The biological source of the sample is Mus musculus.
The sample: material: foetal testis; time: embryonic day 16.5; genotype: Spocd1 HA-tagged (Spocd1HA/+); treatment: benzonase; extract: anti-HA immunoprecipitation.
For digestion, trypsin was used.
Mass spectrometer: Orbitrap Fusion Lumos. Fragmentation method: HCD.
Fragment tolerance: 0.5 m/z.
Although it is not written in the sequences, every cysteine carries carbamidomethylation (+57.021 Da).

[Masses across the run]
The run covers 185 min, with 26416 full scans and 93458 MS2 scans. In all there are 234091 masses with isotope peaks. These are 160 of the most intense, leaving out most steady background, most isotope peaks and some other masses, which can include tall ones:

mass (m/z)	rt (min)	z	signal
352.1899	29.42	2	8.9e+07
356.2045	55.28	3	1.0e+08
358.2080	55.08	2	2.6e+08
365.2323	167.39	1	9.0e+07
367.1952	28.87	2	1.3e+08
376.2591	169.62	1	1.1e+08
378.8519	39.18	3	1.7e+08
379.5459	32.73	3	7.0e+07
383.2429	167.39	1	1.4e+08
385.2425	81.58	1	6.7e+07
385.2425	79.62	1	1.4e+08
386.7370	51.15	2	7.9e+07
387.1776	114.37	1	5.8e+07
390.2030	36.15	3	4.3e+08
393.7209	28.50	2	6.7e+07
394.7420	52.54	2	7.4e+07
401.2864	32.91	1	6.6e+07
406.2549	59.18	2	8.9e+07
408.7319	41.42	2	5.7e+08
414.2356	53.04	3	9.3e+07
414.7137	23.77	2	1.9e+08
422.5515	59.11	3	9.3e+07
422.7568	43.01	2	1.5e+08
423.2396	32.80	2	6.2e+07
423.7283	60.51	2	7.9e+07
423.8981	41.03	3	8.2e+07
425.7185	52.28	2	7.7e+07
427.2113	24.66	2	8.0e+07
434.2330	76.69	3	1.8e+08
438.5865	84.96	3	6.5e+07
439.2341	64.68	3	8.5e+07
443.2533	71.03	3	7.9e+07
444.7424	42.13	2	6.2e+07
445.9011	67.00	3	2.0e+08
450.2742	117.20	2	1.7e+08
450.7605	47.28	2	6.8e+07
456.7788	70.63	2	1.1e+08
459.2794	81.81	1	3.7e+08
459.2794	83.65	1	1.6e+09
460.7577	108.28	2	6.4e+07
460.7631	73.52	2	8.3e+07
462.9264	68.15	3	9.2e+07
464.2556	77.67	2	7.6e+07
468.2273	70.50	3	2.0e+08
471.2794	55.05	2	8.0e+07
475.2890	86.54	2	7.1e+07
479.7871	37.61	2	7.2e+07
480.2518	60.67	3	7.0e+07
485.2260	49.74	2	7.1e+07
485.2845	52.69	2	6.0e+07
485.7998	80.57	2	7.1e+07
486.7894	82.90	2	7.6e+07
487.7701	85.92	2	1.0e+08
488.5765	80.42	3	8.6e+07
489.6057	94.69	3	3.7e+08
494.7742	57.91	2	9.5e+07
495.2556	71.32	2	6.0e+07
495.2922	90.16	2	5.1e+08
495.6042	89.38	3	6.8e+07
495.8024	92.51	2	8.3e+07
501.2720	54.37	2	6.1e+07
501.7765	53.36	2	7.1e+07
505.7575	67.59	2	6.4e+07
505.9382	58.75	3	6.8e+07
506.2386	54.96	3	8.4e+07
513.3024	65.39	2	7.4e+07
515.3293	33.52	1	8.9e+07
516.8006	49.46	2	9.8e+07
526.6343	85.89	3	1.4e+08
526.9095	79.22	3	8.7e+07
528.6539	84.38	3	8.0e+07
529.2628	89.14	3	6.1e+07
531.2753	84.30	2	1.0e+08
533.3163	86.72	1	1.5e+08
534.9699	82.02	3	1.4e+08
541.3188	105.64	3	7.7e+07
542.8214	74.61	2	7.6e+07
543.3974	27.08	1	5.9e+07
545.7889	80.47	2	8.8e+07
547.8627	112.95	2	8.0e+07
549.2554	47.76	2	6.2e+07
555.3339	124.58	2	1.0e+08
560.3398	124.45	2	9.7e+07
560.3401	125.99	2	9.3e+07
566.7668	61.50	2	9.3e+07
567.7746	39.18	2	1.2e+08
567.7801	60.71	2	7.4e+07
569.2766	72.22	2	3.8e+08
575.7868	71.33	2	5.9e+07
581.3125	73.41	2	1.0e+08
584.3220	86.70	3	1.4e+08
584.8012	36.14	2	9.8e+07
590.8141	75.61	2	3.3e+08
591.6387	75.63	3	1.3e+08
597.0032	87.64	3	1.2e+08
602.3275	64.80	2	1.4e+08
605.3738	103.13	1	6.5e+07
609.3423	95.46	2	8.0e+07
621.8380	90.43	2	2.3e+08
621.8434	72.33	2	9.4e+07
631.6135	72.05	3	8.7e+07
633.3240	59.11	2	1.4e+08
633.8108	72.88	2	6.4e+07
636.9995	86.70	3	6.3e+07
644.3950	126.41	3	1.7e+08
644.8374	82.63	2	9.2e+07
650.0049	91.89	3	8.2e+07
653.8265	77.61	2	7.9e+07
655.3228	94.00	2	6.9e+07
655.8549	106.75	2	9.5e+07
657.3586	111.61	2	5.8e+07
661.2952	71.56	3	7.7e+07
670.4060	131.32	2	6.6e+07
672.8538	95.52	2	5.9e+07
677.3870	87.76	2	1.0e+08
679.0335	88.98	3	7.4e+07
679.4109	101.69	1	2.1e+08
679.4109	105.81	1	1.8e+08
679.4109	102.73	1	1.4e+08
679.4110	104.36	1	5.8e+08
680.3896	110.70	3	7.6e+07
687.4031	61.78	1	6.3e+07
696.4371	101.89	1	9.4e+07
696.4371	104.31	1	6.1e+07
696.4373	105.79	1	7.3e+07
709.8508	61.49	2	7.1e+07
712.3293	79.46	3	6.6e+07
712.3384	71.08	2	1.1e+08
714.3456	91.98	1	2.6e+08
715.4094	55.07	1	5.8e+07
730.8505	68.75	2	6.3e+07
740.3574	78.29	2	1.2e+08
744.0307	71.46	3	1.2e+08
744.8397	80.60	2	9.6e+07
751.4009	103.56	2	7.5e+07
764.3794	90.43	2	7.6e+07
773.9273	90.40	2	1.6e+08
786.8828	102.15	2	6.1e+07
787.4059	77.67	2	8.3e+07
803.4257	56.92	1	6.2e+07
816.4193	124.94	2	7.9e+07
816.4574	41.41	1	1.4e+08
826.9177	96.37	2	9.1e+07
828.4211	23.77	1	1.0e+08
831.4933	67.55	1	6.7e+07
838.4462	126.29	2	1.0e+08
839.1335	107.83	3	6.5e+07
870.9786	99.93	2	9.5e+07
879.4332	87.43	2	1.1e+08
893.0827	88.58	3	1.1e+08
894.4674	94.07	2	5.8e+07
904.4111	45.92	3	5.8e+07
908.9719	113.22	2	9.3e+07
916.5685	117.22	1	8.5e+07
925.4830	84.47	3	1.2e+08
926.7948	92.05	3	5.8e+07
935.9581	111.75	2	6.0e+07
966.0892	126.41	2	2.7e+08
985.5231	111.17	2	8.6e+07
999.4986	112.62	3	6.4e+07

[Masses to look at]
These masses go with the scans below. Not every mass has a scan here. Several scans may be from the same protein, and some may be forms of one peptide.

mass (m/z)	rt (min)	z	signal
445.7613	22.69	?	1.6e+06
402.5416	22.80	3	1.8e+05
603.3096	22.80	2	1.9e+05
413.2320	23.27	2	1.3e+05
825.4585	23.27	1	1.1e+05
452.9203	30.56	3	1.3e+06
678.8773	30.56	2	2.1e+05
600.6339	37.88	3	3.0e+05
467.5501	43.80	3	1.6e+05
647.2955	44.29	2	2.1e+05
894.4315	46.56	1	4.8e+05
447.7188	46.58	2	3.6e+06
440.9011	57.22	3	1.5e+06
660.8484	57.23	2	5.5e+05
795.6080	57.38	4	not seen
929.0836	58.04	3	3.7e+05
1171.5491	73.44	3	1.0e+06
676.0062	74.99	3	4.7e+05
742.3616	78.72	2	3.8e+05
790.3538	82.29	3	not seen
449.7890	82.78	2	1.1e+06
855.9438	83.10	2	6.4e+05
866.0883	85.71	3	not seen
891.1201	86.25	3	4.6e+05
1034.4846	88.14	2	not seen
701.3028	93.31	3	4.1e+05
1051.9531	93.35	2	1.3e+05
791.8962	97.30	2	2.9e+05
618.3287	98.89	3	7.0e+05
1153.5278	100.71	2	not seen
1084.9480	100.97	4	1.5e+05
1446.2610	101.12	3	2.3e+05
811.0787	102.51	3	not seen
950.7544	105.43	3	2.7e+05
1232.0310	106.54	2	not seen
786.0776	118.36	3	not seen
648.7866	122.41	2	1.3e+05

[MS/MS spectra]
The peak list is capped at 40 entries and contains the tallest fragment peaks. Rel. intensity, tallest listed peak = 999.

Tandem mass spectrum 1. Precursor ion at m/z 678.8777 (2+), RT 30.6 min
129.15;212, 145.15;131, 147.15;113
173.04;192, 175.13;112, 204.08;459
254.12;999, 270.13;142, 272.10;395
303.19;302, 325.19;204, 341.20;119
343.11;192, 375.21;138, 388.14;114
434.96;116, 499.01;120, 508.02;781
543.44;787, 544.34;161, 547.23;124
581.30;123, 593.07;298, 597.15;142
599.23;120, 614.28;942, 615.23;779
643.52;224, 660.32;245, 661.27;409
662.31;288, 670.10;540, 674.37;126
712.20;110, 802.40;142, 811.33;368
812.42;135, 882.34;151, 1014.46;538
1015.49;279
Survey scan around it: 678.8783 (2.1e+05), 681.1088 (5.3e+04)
Ions assigned:
| m/z | ion |
|---|---|
| 147.15 | y1 |
| 204.08 | y2 |
| 303.19 | y3 |
| 674.37 | y6 |
| 802.40 | y7 |
| 1014.46 | y9 |
| 508.02 | y9++ |
| 543.44 | y10++ |
| 593.07 | y11++ |
| 643.52 | y12++ |
| 173.04 | b2 |
| 272.10 | b3 |
| 343.11 | b4 |
| 811.33 | b8 |
| 254.12 | b3-H2O |
| 325.19 | b4-H2O |
| 145.15 | a2 |
| 670.10 | parent-H2O++ |
| 812.42 | b8 isotope |
| 1015.49 | y9 isotope |
Top candidate: ATVAPDKKQDVGK
Reliability: near certain

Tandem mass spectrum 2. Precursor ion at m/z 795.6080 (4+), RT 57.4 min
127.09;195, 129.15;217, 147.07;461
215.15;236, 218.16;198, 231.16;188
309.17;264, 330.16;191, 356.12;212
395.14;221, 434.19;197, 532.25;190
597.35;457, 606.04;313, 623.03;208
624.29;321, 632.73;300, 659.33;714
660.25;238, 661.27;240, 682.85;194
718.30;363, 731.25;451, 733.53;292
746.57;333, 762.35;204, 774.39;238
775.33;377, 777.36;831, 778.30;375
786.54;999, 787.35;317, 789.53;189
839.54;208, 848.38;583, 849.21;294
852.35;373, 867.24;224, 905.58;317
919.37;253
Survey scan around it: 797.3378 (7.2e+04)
Ions assigned:
| m/z | ion |
|---|---|
| 147.07 | y1 |
| 218.16 | y2 |
| 434.19 | y4 |
| 659.33 | y6 |
| 774.39 | y7 |
| 682.85 | y12++ |
| 733.53 | y13++ |
| 848.38 | y15++ |
| 867.24 | b7 |
| 129.15 | y1-H2O |
| 624.29 | b5-H2O |
| 215.15 | a2 |
| 330.16 | y3-NH3 or y6++ |
| 532.25 | y9++ or y14+++ |
| 839.54 | y15-H2O++ or a7 |
| 660.25 | y6 isotope |
Top candidate: ELENRPQENTCITETTEACEDPKSEAK
Reliability: very likely

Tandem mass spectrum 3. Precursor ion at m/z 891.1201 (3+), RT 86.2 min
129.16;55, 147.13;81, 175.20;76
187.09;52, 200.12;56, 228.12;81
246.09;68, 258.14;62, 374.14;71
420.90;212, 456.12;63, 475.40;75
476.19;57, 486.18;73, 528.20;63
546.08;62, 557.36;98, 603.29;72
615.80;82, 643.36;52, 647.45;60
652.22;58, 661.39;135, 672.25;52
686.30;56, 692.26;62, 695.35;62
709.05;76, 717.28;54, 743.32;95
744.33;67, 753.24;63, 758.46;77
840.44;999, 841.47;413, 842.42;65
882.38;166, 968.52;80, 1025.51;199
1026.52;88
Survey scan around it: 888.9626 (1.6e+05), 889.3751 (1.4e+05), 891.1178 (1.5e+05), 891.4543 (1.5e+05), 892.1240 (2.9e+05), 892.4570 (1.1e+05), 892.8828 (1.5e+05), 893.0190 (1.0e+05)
Ions assigned:
| m/z | ion |
|---|---|
| 187.09 | y3++ |
| 486.18 | y4 |
| 557.36 | y5 |
| 686.30 | y6 |
| 743.32 | y7 |
| 840.44 | y8 |
| 420.90 | y8++ |
| 968.52 | y9 |
| 1025.51 | y10 |
| 246.09 | b3 |
| 374.14 | b4 |
| 603.29 | b7 |
| 661.39 | b13++ |
| 228.12 | b3-H2O |
| 528.20 | b6-H2O |
| 672.25 | b8-H2O |
| 652.22 | b13-H2O++ |
| 758.46 | b15-H2O++ |
| 147.13 | a2 |
| 841.47 | y8 isotope |
| 1026.52 | y10 isotope |
Top candidate: SSAQTAGSDNKNCLVLGQPGEALVVR
Reliability: near certain

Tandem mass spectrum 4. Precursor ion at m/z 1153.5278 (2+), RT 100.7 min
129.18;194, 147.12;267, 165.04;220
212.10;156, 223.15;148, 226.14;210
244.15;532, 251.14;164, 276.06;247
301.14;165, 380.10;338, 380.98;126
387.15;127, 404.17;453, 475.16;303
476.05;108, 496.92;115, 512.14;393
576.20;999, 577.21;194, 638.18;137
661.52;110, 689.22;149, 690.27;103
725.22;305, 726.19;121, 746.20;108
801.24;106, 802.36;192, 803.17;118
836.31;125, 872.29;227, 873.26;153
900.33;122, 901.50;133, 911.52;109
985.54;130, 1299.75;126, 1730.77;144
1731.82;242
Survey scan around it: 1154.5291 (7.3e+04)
Ions assigned:
| m/z | ion |
|---|---|
| 147.12 | y1 |
| 244.15 | y2 |
| 475.16 | y4 |
| 638.18 | y5 |
| 725.22 | y6 |
| 872.29 | y7 |
| 985.54 | y8 |
| 1730.77 | y14 |
| 276.06 | b2 |
| 576.20 | b5 |
| 801.24 | b7 |
| 900.33 | b8 |
| 661.52 | b11++ |
| 226.14 | y2-H2O |
| 387.15 | b3-NH3 or y3-NH3 |
| 404.17 | y3 or b3 |
| 476.05 | y4 isotope |
| 577.21 | b5 isotope |
| 726.19 | y6 isotope |
| 873.26 | y7 isotope |
Top candidate: M[Oxidation]QKGDPQVYEELFSYACPK
Reliability: near certain

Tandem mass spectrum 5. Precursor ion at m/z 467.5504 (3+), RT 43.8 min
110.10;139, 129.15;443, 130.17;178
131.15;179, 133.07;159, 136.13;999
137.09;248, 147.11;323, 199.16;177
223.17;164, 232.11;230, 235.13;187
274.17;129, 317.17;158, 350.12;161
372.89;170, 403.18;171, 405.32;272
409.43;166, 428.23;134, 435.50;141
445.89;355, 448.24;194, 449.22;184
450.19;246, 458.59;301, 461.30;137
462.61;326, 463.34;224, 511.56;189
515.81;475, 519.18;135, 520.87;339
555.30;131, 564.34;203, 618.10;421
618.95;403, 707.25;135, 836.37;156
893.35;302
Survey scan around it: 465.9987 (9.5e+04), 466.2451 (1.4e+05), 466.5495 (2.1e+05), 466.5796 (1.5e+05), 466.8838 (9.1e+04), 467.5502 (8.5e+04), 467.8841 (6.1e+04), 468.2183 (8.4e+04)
Ions assigned:
| m/z | ion |
|---|---|
| 232.11 | y2 |
| 448.24 | y4 |
| 519.18 | y5 |
| 836.37 | y8 |
| 893.35 | y9 |
| 515.81 | y10++ |
| 564.34 | y11++ |
| 274.17 | b2 |
| 555.30 | y11-H2O++ |
| 110.10 | imm. H |
| 136.13 | imm. Y |
Top candidate: ICPHGPGYATDGR
Reliability: near certain

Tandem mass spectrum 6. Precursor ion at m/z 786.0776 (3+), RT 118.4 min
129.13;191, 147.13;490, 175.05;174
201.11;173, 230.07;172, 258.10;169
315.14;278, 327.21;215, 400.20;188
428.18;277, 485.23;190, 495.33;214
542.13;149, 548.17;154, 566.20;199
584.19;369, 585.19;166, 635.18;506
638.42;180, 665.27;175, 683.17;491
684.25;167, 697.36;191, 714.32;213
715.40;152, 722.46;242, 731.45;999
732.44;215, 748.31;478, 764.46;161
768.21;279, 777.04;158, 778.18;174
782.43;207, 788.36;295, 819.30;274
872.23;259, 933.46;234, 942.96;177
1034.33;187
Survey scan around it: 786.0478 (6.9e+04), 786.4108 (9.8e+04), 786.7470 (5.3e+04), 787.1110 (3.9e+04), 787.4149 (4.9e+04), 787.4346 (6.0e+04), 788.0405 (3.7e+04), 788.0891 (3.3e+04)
Ions assigned:
| m/z | ion |
|---|---|
| 175.05 | y1 |
| 548.17 | y4 |
| 635.18 | y5 |
| 748.31 | y6 |
| 819.30 | y7 |
| 933.46 | y8 |
| 1034.33 | y9 |
| 683.17 | y12++ |
| 731.45 | y13++ |
| 788.36 | y14++ |
| 258.10 | b3 |
| 485.23 | b5 |
| 584.19 | b6 |
| 782.43 | b8 |
| 566.20 | b6-H2O |
| 665.27 | b7-H2O |
| 764.46 | b8-H2O |
| 230.07 | a3 |
| 585.19 | b6 isotope |
Top candidate: VASVQVVVIPCGITNALSEEDR
Reliability: near certain

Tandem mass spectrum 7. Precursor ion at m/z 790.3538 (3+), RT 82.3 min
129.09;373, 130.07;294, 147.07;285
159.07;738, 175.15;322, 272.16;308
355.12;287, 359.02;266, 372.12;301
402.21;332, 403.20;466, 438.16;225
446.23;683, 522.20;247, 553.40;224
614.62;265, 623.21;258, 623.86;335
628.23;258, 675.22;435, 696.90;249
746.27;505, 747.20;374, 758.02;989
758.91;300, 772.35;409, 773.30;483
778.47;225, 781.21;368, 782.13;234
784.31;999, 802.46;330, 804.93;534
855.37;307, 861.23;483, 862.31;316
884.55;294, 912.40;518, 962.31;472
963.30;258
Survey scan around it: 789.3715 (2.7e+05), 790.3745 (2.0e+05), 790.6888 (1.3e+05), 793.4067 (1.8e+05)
Ions assigned:
| m/z | ion |
|---|---|
| 175.15 | y1 |
| 359.02 | y3 |
| 446.23 | y4 |
| 675.22 | y6 |
| 746.27 | y7 |
| 861.23 | y8 |
| 962.31 | y9 |
| 623.21 | y11++ |
| 802.46 | y14++ |
| 372.12 | b3 |
| 355.12 | b3-NH3 |
| 784.31 | parent-H2O+++ |
| 159.07 | imm. W |
| 862.31 | y8 isotope |
| 963.30 | y9 isotope |
Top candidate: QGWTEYTKEPWTDANDSPSR selected as M+1
Reliability: near certain

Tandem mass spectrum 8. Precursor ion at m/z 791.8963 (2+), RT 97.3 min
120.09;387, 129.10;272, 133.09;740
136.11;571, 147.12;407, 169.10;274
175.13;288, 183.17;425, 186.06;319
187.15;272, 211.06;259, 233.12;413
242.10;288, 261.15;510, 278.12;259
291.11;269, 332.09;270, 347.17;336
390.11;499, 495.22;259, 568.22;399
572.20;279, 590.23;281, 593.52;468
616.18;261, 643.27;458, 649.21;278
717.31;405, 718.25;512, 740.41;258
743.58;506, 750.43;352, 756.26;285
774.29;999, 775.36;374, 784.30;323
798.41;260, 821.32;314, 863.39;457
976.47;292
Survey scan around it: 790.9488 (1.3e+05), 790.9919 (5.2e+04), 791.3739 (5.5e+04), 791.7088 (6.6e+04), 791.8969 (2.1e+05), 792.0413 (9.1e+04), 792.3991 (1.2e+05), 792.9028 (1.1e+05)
Ions assigned:
| m/z | ion |
|---|---|
| 133.09 | y1 |
| 291.11 | y3 |
| 568.22 | y5 |
| 261.15 | b2 |
| 332.09 | b3 |
| 774.29 | b7 |
| 186.06 | y2-H2O |
| 756.26 | b7-H2O |
| 233.12 | a2 |
| 120.09 | imm. F |
| 136.11 | imm. Y |
| 775.36 | b7 isotope |
Top candidate: LFASQQVLQYNSAN
Reliability: very likely

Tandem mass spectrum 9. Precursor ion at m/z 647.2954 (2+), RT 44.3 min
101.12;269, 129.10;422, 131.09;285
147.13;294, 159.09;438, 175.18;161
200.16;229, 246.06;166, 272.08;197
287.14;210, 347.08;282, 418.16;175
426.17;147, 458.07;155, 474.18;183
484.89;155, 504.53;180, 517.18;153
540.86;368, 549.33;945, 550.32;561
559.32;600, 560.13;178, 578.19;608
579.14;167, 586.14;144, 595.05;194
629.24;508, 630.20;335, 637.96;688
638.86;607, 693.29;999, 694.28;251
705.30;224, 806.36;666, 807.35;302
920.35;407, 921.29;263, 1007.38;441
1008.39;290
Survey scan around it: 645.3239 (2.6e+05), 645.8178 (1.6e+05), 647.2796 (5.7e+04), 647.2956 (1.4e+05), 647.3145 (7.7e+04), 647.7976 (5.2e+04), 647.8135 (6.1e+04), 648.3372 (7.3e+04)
Ions assigned:
| m/z | ion |
|---|---|
| 175.18 | y1 |
| 246.06 | y2 |
| 418.16 | y4 |
| 578.19 | y5 |
| 693.29 | y6 |
| 806.36 | y7 |
| 920.35 | y8 |
| 1007.38 | y9 |
| 159.09 | b2 |
| 287.14 | b3 |
| 131.09 | a2 |
| 347.08 | y3 or y6++ |
| 637.96 | parent-H2O++ |
| 579.14 | y5 isotope |
| 694.28 | y6 isotope |
| 807.35 | y7 isotope |
| 921.29 | y8 isotope |
| 1008.39 | y9 isotope |
Top candidate: SAQSNLDCATAR
Reliability: near certain

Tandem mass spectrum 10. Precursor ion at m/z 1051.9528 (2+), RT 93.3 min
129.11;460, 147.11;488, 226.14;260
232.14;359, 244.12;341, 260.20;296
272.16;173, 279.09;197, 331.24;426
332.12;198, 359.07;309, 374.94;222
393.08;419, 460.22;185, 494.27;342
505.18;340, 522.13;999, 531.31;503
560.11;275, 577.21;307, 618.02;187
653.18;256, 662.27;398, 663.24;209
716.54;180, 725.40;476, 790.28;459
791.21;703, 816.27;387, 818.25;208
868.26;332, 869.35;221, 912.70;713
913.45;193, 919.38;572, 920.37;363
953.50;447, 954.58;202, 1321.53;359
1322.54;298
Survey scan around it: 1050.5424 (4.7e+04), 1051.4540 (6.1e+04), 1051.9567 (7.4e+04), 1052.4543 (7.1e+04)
Ions assigned:
| m/z | ion |
|---|---|
| 232.14 | y2 |
| 331.24 | y3 |
| 460.22 | y4 |
| 531.31 | y5 |
| 662.27 | y6 |
| 790.28 | y7 |
| 919.38 | y8 |
| 618.02 | y10++ |
| 1321.53 | y11 |
| 725.40 | y12++ |
| 791.21 | y13++ |
| 912.70 | y15++ |
| 279.09 | b2 |
| 393.08 | b3 |
| 522.13 | b4 |
| 653.18 | b5 |
| 868.26 | b7 |
| 716.54 | y12-H2O++ |
| 374.94 | b3-H2O |
| 505.18 | b4-NH3 |
| 663.24 | y6 isotope |
| 869.35 | b7 isotope |
| 920.37 | y8 isotope |
| 1322.54 | y11 isotope |
Top candidate: YDNEMKSWEEQMAEVGR selected as M+1
Reliability: near certain

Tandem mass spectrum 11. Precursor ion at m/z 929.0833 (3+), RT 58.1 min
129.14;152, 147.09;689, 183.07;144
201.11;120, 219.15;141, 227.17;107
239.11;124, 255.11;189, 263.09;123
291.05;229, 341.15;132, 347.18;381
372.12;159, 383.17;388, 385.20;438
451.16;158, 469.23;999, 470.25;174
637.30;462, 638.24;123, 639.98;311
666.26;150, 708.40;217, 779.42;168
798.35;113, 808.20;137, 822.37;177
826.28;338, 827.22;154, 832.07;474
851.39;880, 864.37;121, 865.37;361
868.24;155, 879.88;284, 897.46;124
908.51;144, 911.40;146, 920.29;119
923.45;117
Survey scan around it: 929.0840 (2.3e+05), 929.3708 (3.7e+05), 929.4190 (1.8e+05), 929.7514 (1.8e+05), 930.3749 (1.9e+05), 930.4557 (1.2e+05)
Ions assigned:
| m/z | ion |
|---|---|
| 147.09 | y1 |
| 372.12 | y3 |
| 469.23 | y4 |
| 637.30 | y6 |
| 708.40 | y7 |
| 779.42 | y8 |
| 908.51 | y9 |
| 639.98 | y13++ |
| 832.07 | y17++ |
| 451.16 | b4 |
| 666.26 | b6 |
| 826.28 | b7 |
| 808.20 | b7-H2O |
| 822.37 | b16-H2O++ |
| 129.14 | y1-H2O or y2-H2O++ |
| 470.25 | y4 isotope |
| 638.24 | y6 isotope |
| 827.22 | b7 isotope |
Top candidate: IAHENTCPEAPGDDPGSEEAAPAPPQK
Reliability: near certain

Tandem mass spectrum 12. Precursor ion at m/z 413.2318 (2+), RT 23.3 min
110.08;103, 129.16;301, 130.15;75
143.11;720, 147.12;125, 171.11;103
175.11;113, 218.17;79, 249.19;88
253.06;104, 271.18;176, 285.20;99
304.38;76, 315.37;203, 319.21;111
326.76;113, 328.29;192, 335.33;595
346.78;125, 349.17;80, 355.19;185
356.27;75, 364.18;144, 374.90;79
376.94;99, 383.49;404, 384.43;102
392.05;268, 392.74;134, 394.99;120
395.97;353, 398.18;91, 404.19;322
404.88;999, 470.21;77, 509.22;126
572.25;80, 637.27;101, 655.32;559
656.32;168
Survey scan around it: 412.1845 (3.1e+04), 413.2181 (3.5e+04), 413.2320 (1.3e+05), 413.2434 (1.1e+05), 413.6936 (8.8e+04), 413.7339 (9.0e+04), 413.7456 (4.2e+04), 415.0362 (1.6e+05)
Ions assigned:
| m/z | ion |
|---|---|
| 147.12 | y1 |
| 218.17 | y2 |
| 355.19 | y3 |
| 470.21 | y4 |
| 655.32 | y6 |
| 171.11 | b2 |
| 129.16 | y1-H2O |
| 637.27 | y6-H2O |
| 143.11 | a2 |
| 328.29 | y6++ or a4 |
| 404.19 | parent-H2O++ |
| 110.08 | imm. H |
| 656.32 | y6 isotope |
Top candidate: GIGKDHAK
Reliability: near certain

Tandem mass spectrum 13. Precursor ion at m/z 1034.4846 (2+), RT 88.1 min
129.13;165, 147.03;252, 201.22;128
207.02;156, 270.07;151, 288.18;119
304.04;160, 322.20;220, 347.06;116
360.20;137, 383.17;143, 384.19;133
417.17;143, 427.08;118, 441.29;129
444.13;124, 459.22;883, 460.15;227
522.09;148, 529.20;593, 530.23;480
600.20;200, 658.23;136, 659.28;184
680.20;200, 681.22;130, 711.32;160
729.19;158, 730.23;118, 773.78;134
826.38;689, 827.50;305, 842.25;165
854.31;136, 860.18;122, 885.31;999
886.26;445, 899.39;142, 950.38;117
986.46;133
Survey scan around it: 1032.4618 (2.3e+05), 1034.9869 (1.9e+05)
Ions assigned:
| m/z | ion |
|---|---|
| 147.03 | y1 |
| 459.22 | y5 |
| 659.28 | y7 |
| 885.31 | y9 |
| 986.46 | y10 |
| 773.78 | y15++ |
| 322.20 | b3 |
| 522.09 | b5 |
| 854.31 | b8 |
| 441.29 | y5-H2O |
| 304.04 | b3-H2O |
| 417.17 | b4-H2O |
| 950.38 | b9-H2O |
| 207.02 | a2 |
| 826.38 | a8 |
| 460.15 | y5 isotope |
| 886.26 | y9 isotope |
Top candidate: SFSLSANFNNTPEEAPSGAK
Reliability: near certain

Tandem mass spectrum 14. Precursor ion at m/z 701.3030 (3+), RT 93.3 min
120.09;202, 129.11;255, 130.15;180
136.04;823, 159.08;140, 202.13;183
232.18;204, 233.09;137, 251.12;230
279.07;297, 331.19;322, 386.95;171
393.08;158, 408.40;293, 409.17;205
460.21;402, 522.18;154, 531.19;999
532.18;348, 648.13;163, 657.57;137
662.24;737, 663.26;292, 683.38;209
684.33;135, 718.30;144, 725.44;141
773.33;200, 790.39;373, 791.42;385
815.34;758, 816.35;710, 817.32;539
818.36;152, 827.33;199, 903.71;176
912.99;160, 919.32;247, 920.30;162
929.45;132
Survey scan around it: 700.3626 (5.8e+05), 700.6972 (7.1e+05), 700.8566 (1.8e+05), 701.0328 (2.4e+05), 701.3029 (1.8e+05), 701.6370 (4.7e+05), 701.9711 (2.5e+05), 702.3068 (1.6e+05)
Ions assigned:
| m/z | ion |
|---|---|
| 232.18 | y2 |
| 331.19 | y3 |
| 460.21 | y4 |
| 531.19 | y5 |
| 662.24 | y6 |
| 790.39 | y7 |
| 919.32 | y8 |
| 725.44 | y12++ |
| 279.07 | b2 |
| 393.08 | b3 |
| 522.18 | b4 |
| 773.33 | y7-NH3 |
| 251.12 | a2 |
| 136.04 | imm. Y |
| 159.08 | imm. W |
| 532.18 | y5 isotope |
| 663.26 | y6 isotope |
| 920.30 | y8 isotope |
Top candidate: YDNEMKSWEEQMAEVGR
Reliability: near certain

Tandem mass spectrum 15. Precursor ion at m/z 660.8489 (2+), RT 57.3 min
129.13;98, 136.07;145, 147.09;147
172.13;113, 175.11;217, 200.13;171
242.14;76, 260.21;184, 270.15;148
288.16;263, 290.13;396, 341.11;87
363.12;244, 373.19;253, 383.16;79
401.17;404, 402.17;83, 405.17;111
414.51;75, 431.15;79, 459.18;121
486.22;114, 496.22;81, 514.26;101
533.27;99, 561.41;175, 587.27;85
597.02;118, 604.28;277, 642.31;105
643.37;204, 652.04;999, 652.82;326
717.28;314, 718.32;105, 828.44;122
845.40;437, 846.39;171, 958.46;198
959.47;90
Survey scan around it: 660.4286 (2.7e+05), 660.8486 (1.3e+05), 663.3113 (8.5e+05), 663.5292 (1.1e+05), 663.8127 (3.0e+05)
Ions assigned:
| m/z | ion |
|---|---|
| 175.11 | y1 |
| 290.13 | y2 |
| 405.17 | y3 |
| 533.27 | y4 |
| 717.28 | y6 |
| 845.40 | y7 |
| 958.46 | y8 |
| 561.41 | y9++ |
| 597.02 | y10++ |
| 200.13 | b2 |
| 363.12 | b3 |
| 459.18 | b4-NH3 |
| 172.13 | a2 |
| 587.27 | b5-NH3 or y5-NH3 |
| 604.28 | y5 or b5 |
| 652.04 | parent-H2O++ |
| 136.07 | imm. Y |
| 718.32 | y6 isotope |
| 846.39 | y7 isotope |
| 959.47 | y8 isotope |
Top candidate: QAYIQLAKDDR
Reliability: near certain

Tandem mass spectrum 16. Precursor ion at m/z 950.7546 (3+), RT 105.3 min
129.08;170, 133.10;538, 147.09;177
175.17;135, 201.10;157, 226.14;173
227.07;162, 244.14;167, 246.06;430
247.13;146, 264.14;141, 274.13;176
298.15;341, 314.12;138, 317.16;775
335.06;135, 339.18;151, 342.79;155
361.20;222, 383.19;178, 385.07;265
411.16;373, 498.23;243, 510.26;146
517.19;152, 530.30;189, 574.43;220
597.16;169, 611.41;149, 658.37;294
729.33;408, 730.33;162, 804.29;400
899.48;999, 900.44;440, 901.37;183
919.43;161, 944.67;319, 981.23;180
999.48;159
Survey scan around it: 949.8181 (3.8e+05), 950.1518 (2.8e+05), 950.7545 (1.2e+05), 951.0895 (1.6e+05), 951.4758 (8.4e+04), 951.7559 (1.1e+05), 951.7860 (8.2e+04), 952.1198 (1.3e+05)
Ions assigned:
| m/z | ion |
|---|---|
| 175.17 | y1 |
| 335.06 | y2 |
| 804.29 | y7 |
| 919.43 | y8 |
| 574.43 | y10++ |
| 317.16 | b3 |
| 517.19 | b5 |
| 129.08 | a2 |
| 944.67 | parent-H2O+++ |
Top candidate: GVCISPEAIVTADGADFPMDSSTGHCR
Reliability: very likely

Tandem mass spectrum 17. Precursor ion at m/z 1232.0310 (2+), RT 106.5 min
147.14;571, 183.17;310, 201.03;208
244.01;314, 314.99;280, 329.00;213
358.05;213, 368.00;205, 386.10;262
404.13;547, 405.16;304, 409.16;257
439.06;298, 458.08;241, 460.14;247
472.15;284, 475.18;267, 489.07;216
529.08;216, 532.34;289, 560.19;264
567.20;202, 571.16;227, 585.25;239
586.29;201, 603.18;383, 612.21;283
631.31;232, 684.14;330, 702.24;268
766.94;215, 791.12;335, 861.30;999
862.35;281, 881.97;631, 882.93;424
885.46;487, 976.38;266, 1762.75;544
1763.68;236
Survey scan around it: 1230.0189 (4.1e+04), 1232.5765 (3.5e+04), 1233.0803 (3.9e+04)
Ions assigned:
| m/z | ion |
|---|---|
| 861.30 | y7 |
| 976.38 | y8 |
| 766.94 | y13++ |
| 472.15 | b4 |
| 201.03 | a2 |
| 314.99 | a3 |
| 862.35 | y7 isotope |
Top candidate: DINECALDPDICAN[Deamidated]GICENLR
Reliability: toss-up
Alternative assignments: DINECALDPDICANGICEN[Deamidated]LR (long shot)

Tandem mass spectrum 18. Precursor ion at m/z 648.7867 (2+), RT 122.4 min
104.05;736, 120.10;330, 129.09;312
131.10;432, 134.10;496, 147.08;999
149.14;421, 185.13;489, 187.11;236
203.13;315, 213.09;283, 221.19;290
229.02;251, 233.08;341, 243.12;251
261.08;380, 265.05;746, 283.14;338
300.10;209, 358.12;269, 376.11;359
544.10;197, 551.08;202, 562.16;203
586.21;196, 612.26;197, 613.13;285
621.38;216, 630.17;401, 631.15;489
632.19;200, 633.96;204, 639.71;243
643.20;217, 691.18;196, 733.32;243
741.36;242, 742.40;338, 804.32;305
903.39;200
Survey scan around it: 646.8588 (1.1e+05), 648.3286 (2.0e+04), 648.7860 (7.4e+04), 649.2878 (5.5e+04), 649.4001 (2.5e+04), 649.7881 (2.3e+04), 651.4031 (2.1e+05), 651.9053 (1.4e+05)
Ions assigned:
| m/z | ion |
|---|---|
| 134.10 | y1 |
| 265.05 | y2 |
| 261.08 | b2 |
| 376.11 | b3 |
| 733.32 | b6 |
| 804.32 | b7 |
| 903.39 | b8 |
| 243.12 | b2-H2O |
| 358.12 | b3-H2O |
| 233.08 | a2 |
| 639.71 | parent-H2O++ |
| 104.05 | imm. M |
Top candidate: FLDELDAVEMD
Reliability: near certain

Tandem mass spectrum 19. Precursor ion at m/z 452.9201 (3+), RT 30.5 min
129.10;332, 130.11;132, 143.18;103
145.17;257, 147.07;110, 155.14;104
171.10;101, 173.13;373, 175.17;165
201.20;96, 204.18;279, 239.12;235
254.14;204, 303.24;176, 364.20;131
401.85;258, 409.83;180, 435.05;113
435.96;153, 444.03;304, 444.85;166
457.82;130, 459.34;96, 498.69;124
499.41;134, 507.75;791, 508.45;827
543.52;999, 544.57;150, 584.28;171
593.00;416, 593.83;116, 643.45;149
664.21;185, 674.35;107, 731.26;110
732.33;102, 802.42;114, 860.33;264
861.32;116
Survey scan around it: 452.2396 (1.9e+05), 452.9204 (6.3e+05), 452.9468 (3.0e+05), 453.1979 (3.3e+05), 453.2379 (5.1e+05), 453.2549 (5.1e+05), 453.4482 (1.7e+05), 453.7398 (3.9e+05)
The same neutral mass as scan 1, in a different charge state and at about the same time. The peaks in common include that scan's y2, y3, y6, y7, y9++, y10++, y11++ and y12++.
Ions assigned:
| m/z | ion |
|---|---|
| 147.07 | y1 |
| 204.18 | y2 |
| 303.24 | y3 |
| 674.35 | y6 |
| 802.42 | y7 |
| 401.85 | y7++ |
| 459.34 | y8++ |
| 507.75 | y9++ |
| 543.52 | y10++ |
| 593.00 | y11++ |
| 643.45 | y12++ |
| 173.13 | b2 |
| 129.10 | y1-H2O |
| 155.14 | b2-H2O |
| 254.14 | b3-H2O |
| 145.17 | a2 |
Top candidate: ATVAPDKKQDVGK
Reliability: near certain

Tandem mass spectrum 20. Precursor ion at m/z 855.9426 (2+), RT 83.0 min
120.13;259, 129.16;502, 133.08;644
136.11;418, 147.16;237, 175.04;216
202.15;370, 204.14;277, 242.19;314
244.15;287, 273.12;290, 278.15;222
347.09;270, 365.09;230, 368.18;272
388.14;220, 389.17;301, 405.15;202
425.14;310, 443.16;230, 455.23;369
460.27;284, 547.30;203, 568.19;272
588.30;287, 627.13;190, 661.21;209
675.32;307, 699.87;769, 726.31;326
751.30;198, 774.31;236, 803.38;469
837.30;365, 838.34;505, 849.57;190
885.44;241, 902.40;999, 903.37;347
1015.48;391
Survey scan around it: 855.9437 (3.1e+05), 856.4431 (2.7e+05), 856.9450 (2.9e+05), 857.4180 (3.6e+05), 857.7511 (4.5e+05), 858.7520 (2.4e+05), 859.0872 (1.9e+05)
Compared with scan 8, this peptide measures about 128.09 Da heavier. Recurring here: scan 8's y1 and y5. Shifted by that mass: that scan's b2 to 389.17 (b3 here), b3 to 460.27 (b4 here), b7 to 902.40 (b8 here).
Ions assigned:
| m/z | ion |
|---|---|
| 133.08 | y1 |
| 204.14 | y2 |
| 405.15 | y4 |
| 568.19 | y5 |
| 242.19 | b2 |
| 389.17 | b3 |
| 460.27 | b4 |
| 547.30 | b5 |
| 675.32 | b6 |
| 803.38 | b7 |
| 902.40 | b8 |
| 1015.48 | b9 |
| 273.12 | y3-H2O |
| 388.14 | y4-NH3 |
| 443.16 | b4-NH3 |
| 885.44 | b8-NH3 |
| 120.13 | imm. F |
| 136.11 | imm. Y |
| 903.37 | b8 isotope |
Top candidate: KLFASQQVLQYNSAN
Reliability: near certain

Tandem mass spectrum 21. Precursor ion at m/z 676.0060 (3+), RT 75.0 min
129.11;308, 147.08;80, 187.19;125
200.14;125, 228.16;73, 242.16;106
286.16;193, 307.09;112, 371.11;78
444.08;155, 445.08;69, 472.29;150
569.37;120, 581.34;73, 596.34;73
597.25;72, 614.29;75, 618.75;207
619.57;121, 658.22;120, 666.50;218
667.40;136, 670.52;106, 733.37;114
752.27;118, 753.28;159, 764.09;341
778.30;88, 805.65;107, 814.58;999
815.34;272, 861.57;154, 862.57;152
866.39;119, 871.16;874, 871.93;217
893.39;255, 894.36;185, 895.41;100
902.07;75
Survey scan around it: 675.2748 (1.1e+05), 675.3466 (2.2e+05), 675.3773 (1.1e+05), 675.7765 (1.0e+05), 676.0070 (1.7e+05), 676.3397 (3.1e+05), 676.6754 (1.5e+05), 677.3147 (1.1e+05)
Ions assigned:
| m/z | ion |
|---|---|
| 147.08 | y1 |
| 307.09 | y2 |
| 778.30 | y6 |
| 764.09 | y12++ |
| 814.58 | y13++ |
| 871.16 | y14++ |
| 581.34 | y14+++ |
| 618.75 | y15+++ |
| 286.16 | b3 |
| 129.11 | y1-H2O |
| 371.11 | a4 |
| 472.29 | a5 |
Top candidate: GDILTGRPFYKDINECK
Reliability: very likely

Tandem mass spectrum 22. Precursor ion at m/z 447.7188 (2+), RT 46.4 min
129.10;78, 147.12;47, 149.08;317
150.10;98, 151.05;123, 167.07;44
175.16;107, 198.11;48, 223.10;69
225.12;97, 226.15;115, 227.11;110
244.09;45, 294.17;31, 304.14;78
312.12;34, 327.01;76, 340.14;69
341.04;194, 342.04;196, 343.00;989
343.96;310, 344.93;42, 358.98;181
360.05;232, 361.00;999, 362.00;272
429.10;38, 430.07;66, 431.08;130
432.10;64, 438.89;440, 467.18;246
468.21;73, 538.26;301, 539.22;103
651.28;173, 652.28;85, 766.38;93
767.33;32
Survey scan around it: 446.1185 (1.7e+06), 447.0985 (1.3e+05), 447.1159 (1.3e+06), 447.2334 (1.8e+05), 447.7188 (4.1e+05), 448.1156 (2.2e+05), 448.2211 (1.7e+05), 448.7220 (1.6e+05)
Ions assigned:
| m/z | ion |
|---|---|
| 175.16 | y1 |
| 304.14 | y2 |
| 467.18 | y3 |
| 538.26 | y4 |
| 651.28 | y5 |
| 766.38 | y6 |
| 244.09 | b2 |
| 226.15 | b2-H2O |
| 340.14 | b3-NH3 |
| 438.89 | parent-H2O++ |
| 468.21 | y3 isotope |
| 539.22 | y4 isotope |
| 652.28 | y5 isotope |
| 767.33 | y6 isotope |
Top candidate: QDLAYER
Reliability: near certain

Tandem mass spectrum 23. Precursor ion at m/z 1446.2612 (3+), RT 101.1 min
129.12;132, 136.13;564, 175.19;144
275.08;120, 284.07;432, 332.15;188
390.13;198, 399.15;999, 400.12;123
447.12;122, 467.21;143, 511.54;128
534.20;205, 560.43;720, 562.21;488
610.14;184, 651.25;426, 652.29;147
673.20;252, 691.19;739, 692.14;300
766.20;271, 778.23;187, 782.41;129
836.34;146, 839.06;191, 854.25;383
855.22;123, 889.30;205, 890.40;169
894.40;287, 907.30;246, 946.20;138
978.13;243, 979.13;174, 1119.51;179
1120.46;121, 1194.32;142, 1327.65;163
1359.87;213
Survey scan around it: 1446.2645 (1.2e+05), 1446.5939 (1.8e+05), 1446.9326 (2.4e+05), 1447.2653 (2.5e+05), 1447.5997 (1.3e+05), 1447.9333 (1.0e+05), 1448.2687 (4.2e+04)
Relative to scan 22, this peptide measures about 3442.34 Da heavier. The peaks in common include scan 22's y1, y3, y5 and y6.
Ions assigned:
| m/z | ion |
|---|---|
| 175.19 | y1 |
| 467.21 | y3 |
| 651.25 | y5 |
| 766.20 | y6 |
| 894.40 | y7 |
| 1119.51 | y9 |
| 560.43 | y9++ |
| 839.06 | y14++ |
| 978.13 | y16++ |
| 1194.32 | y20++ |
| 1359.87 | y23++ |
| 390.13 | b3 |
| 691.19 | b6 |
| 854.25 | b7 |
| 275.08 | b2-H2O |
| 673.20 | b6-H2O |
| 836.34 | b7-H2O |
| 136.13 | imm. Y |
| 652.29 | y5 isotope |
| 692.14 | b6 isotope |
| 855.22 | b7 isotope |
| 1120.46 | y9 isotope |
Top candidate: [Acetyl]-SYPADDYESEAAYDPYAYPGDYDM[Oxidation]HTGDPKQDLAYER
Reliability: very likely

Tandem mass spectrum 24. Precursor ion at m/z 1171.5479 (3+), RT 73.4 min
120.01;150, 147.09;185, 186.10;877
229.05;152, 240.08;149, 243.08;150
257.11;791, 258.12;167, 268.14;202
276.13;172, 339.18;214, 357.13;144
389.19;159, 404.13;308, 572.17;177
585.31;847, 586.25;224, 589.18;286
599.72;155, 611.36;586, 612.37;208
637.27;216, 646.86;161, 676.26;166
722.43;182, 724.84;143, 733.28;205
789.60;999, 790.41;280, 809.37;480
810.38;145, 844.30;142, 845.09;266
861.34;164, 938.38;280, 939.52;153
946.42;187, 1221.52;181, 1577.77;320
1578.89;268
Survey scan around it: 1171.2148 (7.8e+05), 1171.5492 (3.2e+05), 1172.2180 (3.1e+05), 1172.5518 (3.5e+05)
Ions assigned:
| m/z | ion |
|---|---|
| 147.09 | y1 |
| 276.13 | y2 |
| 389.19 | y3 |
| 585.31 | y5 |
| 722.43 | y6 |
| 809.37 | y7 |
| 938.38 | y8 |
| 1221.52 | y11 |
| 611.36 | y11++ |
| 646.86 | y12++ |
| 1577.77 | y15 |
| 789.60 | y15++ |
| 186.10 | b2 |
| 257.11 | b3 |
| 404.13 | b4 |
| 589.18 | b6 |
| 676.26 | b7 |
| 733.28 | b8 |
| 861.34 | b10 |
| 240.08 | b3-NH3 |
| 572.17 | b6-NH3 |
| 844.30 | b10-NH3 |
| 229.05 | a3 |
| 946.42 | y18++ or y29+++ |
| 120.01 | imm. F |
| 586.25 | y5 isotope |
| 810.38 | y7 isotope |
| 939.52 | y8 isotope |
| 1578.89 | y15 isotope |
Top candidate: NAAFGQSGGANSDSNSVGNAQPTSAPSVESHPVLEK selected as M+1
Reliability: very likely

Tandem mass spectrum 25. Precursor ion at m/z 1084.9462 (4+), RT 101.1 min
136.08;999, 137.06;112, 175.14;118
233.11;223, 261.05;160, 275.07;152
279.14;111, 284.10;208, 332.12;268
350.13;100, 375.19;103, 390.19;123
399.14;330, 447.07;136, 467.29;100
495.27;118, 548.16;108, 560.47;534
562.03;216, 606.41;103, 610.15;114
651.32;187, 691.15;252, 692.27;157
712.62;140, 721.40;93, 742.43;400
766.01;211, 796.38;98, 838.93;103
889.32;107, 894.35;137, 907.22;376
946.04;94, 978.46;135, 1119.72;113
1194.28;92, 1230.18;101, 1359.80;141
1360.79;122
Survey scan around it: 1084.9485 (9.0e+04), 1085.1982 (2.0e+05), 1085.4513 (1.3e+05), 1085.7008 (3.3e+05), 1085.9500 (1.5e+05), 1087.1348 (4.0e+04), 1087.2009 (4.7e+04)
The same neutral mass as scan 23, at another charge and at about the same time. The peaks in common include that scan's y3, y5, y7, y9, y9++, y14++, y20++ and y23++.
Ions assigned:
| m/z | ion |
|---|---|
| 175.14 | y1 |
| 467.29 | y3 |
| 651.32 | y5 |
| 894.35 | y7 |
| 1119.72 | y9 |
| 560.47 | y9++ |
| 838.93 | y14++ |
| 742.43 | y19+++ |
| 1194.28 | y20++ |
| 796.38 | y20+++ |
| 1359.80 | y23++ |
| 907.22 | y23+++ |
| 390.19 | b3 |
| 691.15 | b6 |
| 275.07 | b2-H2O |
| 548.16 | a5 |
| 136.08 | imm. Y |
Top candidate: [Acetyl]-SYPADDYESEAAYDPYAYPGDYDM[Oxidation]HTGDPKQDLAYER
Reliability: very likely

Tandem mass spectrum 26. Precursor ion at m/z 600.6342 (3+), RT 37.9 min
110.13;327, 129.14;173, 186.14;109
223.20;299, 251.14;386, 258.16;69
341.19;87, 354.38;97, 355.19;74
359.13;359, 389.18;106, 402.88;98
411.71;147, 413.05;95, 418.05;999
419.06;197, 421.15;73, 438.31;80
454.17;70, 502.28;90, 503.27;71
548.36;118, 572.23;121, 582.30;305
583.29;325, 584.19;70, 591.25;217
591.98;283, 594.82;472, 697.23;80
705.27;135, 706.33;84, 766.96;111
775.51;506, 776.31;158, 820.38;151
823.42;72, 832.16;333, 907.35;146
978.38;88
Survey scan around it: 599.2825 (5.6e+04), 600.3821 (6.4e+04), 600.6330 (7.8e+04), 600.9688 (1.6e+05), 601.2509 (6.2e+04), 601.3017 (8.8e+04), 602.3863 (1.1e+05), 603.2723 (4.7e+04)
Ions assigned:
| m/z | ion |
|---|---|
| 389.18 | y3 |
| 705.27 | y6 |
| 820.38 | y7 |
| 907.35 | y8 |
| 454.17 | y8++ |
| 978.38 | y9 |
| 775.51 | y15++ |
| 832.16 | y16++ |
| 251.14 | b2 |
| 421.15 | b4 |
| 354.38 | b7++ |
| 411.71 | b8++ |
| 548.36 | b11++ |
| 591.98 | b12++ |
| 258.16 | y2-NH3 |
| 402.88 | b8-H2O++ |
| 438.31 | b9-H2O++ |
| 697.23 | b14-H2O++ |
| 223.20 | a2 |
| 594.82 | parent-H2O+++ |
| 110.13 | imm. H |
Top candidate: HLGLGKTDASDSTQNQK
Reliability: near certain

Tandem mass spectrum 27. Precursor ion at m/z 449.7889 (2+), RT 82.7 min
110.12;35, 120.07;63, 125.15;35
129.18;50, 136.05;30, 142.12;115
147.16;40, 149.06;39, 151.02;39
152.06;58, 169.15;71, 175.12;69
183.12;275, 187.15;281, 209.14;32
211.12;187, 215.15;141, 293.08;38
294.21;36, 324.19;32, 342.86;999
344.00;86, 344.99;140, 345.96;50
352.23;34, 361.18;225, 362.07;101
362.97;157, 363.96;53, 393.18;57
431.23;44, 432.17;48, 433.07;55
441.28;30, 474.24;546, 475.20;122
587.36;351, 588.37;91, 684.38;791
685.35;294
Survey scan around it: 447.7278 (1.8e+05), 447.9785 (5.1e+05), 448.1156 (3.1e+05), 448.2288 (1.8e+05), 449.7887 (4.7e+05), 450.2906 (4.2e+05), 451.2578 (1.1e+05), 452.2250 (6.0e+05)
Ions assigned:
| m/z | ion |
|---|---|
| 175.12 | y1 |
| 361.18 | y3 |
| 474.24 | y4 |
| 587.36 | y5 |
| 684.38 | y6 |
| 342.86 | y6++ |
| 393.18 | y7++ |
| 215.15 | b2 |
| 187.15 | a2 |
| 475.20 | y4 isotope |
| 588.37 | y5 isotope |
| 685.35 | y6 isotope |
Top candidate: LTPLLSVR
Reliability: very likely

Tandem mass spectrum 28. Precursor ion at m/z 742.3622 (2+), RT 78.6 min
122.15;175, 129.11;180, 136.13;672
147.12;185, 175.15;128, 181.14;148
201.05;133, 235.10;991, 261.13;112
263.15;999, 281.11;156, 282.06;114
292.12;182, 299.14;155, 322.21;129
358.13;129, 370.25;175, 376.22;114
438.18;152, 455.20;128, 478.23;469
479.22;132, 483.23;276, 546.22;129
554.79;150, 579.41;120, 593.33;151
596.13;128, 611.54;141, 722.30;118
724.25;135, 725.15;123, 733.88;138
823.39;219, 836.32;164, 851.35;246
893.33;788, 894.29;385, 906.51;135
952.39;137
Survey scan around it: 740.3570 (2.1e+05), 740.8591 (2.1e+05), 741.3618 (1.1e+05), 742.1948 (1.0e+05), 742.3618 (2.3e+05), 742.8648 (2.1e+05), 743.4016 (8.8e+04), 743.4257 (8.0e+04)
Ions assigned:
| m/z | ion |
|---|---|
| 175.15 | y1 |
| 322.21 | y2 |
| 478.23 | y4 |
| 593.33 | y5 |
| 722.30 | y6 |
| 836.32 | y7 |
| 893.33 | y8 |
| 554.79 | y10++ |
| 611.54 | y11++ |
| 263.15 | b2 |
| 376.22 | b3 |
| 358.13 | b3-H2O |
| 235.10 | a2 |
| 479.22 | y4 isotope |
| 894.29 | y8 isotope |
Top candidate: YVISQGNEDGVFR
Reliability: near certain

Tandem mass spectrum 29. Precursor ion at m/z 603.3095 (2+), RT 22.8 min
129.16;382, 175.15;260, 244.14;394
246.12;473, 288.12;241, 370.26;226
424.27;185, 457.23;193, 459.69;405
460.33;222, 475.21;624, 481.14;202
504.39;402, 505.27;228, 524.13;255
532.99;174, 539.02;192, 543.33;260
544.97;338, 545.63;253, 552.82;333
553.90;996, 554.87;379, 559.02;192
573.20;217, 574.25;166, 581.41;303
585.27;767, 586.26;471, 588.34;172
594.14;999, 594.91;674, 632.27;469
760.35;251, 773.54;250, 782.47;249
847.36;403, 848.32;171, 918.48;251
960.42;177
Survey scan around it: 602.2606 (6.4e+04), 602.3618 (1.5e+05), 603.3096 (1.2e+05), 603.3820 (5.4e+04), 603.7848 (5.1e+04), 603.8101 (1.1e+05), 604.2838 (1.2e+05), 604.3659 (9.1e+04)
Ions assigned:
| m/z | ion |
|---|---|
| 175.15 | y1 |
| 246.12 | y2 |
| 504.39 | y4 |
| 632.27 | y5 |
| 760.35 | y6 |
| 847.36 | y7 |
| 424.27 | y7++ |
| 918.48 | y8 |
| 459.69 | y8++ |
| 552.82 | y10++ |
| 288.12 | b3 |
| 960.42 | b9 |
| 594.14 | parent-H2O++ |
| 848.32 | y7 isotope |
Top candidate: TGEASKKEEAR
Reliability: near certain

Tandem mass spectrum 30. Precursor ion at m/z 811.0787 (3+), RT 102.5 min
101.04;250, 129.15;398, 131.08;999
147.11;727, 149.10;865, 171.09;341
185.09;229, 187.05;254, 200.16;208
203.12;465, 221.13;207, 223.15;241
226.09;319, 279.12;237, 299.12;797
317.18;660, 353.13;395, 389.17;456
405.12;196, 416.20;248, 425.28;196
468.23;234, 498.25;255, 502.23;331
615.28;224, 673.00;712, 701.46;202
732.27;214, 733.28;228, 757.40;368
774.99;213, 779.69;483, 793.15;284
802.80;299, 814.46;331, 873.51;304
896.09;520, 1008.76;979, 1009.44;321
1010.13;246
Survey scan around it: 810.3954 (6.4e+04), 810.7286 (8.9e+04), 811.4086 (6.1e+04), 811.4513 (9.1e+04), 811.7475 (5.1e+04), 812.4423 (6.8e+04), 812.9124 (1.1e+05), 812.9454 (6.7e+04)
Ions assigned:
| m/z | ion |
|---|---|
| 732.27 | y6 |
| 701.46 | y13++ |
| 468.23 | y13+++ |
| 814.46 | y15++ |
| 896.09 | y16++ |
| 1008.76 | y18++ |
| 673.00 | y18+++ |
| 317.18 | b3 |
| 416.20 | b4 |
| 615.28 | b12++ |
| 171.09 | b2-H2O |
| 299.12 | b3-H2O |
Top candidate: STQVPQYLLAAGFSHVACTQPR
Reliability: very likely

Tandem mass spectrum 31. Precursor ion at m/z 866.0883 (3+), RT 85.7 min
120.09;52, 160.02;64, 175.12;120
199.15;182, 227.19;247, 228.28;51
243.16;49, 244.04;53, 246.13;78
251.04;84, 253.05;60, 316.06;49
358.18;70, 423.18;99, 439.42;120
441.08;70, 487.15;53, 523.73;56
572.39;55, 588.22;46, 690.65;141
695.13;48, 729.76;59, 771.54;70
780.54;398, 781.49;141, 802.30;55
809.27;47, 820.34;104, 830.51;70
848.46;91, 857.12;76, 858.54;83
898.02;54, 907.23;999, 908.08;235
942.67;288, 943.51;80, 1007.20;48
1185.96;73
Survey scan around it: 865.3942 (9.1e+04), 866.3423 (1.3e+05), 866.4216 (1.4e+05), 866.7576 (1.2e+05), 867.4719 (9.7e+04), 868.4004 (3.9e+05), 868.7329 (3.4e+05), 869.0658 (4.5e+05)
Ions assigned:
| m/z | ion |
|---|---|
| 175.12 | y1 |
| 820.34 | y7 |
| 523.73 | y9++ |
| 780.54 | y14++ |
| 858.54 | y16++ |
| 907.23 | y17++ |
| 942.67 | y18++ |
| 1007.20 | y19++ |
| 227.19 | b2 |
| 802.30 | y7-H2O |
| 771.54 | y14-H2O++ |
| 898.02 | y17-H2O++ |
| 199.15 | a2 |
Top candidate: ILLEDEAPGVPGETEPEPGYRGDR
Reliability: very likely

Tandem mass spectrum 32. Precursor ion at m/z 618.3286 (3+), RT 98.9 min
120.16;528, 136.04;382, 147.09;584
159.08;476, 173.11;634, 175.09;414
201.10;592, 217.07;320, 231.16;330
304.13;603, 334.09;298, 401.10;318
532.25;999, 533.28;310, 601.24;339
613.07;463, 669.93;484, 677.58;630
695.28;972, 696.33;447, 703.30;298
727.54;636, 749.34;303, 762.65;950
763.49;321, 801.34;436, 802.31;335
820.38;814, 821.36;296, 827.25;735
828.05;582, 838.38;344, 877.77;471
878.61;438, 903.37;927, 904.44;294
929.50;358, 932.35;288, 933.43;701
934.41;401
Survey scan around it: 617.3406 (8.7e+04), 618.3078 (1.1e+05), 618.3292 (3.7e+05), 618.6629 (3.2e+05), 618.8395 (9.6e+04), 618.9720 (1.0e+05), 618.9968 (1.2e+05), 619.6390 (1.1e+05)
Ions assigned:
| m/z | ion |
|---|---|
| 147.09 | y1 |
| 838.38 | y7 |
| 613.07 | y10++ |
| 677.58 | y11++ |
| 762.65 | y13++ |
| 827.25 | y14++ |
| 877.77 | y15++ |
| 201.10 | b2 |
| 401.10 | b4 |
| 173.11 | a2 |
| 136.04 | imm. Y |
Top candidate: VTEAVECLLSLKAEYK
Reliability: near certain

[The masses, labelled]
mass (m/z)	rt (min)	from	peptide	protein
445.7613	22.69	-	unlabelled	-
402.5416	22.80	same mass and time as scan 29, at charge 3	TGEASKKEEAR	Srrt
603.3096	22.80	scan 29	TGEASKKEEAR	Srrt
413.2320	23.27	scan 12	GIGKDHAK	Polr1c
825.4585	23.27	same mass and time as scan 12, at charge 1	GIGKDHAK	Polr1c
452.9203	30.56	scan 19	ATVAPDKKQDVGK	Eprs1
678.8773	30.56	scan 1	ATVAPDKKQDVGK	Eprs1
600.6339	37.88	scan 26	HLGLGKTDASDSTQNQK	Frzb
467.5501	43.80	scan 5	ICPHGPGYATDGR	Fbn2
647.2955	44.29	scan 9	SAQSNLDCATAR	Dhx34
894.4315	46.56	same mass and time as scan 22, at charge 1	QDLAYER	Eif3l
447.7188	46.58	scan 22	QDLAYER	Eif3l
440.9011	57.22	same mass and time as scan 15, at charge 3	QAYIQLAKDDR	Tfam
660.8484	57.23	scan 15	QAYIQLAKDDR	Tfam
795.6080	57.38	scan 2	ELENRPQENTCITETTEACEDPKSEAK	Dnajc21
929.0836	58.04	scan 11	IAHENTCPEAPGDDPGSEEAAPAPPQK	Dhx34
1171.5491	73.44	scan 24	NAAFGQSGGANSDSNSVGNAQPTSAPSVESHPVLEK selected as M+1	Ythdf1
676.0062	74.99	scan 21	GDILTGRPFYKDINECK	Fbn2
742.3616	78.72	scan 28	YVISQGNEDGVFR	Fbn2
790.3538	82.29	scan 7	QGWTEYTKEPWTDANDSPSR selected as M+1	Dync2i1
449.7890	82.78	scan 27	LTPLLSVR	Srrt
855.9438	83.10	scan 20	KLFASQQVLQYNSAN	Tk1
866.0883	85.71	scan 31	ILLEDEAPGVPGETEPEPGYRGDR	Chd3
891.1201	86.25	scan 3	SSAQTAGSDNKNCLVLGQPGEALVVR	Tk1
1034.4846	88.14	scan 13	SFSLSANFNNTPEEAPSGAK	Zkscan1
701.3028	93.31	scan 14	YDNEMKSWEEQMAEVGR	Tfam
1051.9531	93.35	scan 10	YDNEMKSWEEQMAEVGR selected as M+1	Tfam
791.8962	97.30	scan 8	LFASQQVLQYNSAN	Tk1
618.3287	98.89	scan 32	VTEAVECLLSLKAEYK	Eprs1
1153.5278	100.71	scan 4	M[Oxidation]QKGDPQVYEELFSYACPK	Eif3l
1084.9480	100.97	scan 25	[Acetyl]-SYPADDYESEAAYDPYAYPGDYDM[Oxidation]HTGDPKQDLAYER	Eif3l
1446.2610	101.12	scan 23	[Acetyl]-SYPADDYESEAAYDPYAYPGDYDM[Oxidation]HTGDPKQDLAYER	Eif3l
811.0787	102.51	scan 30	STQVPQYLLAAGFSHVACTQPR	Dhx34
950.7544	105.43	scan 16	GVCISPEAIVTADGADFPMDSSTGHCR	Frzb
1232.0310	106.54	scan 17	DINECALDPDICAN[Deamidated]GICENLR (only a guess)	Fbn2, if the peptide is right
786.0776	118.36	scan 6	VASVQVVVIPCGITNALSEEDR	Eprs1
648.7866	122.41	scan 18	FLDELDAVEMD	Polr1c

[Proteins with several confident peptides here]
- Scans 1, 6, 19 and 32: 3 peptides of Bifunctional glutamate/proline--tRNA ligase (Eprs1, Q8CGC7). These scans cover residues 174-186, 850-865 and 1299-1320 of its 1512 residues.
- Scans 3, 8 and 20: 3 peptides of Thymidine kinase, cytosolic (Tk1, P04184). These scans cover residues 193-233 of its 233 residues.
- Scans 4, 22, 23 and 25: 3 peptides of Eukaryotic translation initiation factor 3 subunit L (Eif3l, Q8QZY1). These scans cover residues 2-38 and 401-419 of its 564 residues.
- Scans 5, 21 and 28: 3 peptides of Fibrillin-2 (Fbn2, Q61555). These scans cover residues 1055-1071, 2429-2441 and 2829-2841 of its 2907 residues. Scan 17 may belong here too.
- Scans 9, 11 and 30: 3 peptides of Probable ATP-dependent RNA helicase DHX34 (Dhx34, Q9DBV3). These scans cover residues 194-215, 623-634 and 1087-1113 of its 1145 residues.
- Scans 10, 14 and 15: 2 peptides of Transcription factor A, mitochondrial (Tfam, P40630). These scans cover residues 197-207 and 210-226 of its 243 residues.
- Scans 12 and 18: 2 peptides of DNA-directed RNA polymerases I and III subunit RPAC1 (Polr1c, P52432). These scans cover residues 217-224 and 336-346 of its 346 residues.
- Scans 16 and 26: 2 peptides of Secreted frizzled-related protein 3 (Frzb, P97401). These scans cover residues 145-171 and 295-311 of its 323 residues.
- Scans 27 and 29: 2 peptides of Serrate RNA effector molecule homolog (Srrt, Q99MR6). These scans cover residues 280-290 and 669-676 of its 875 residues.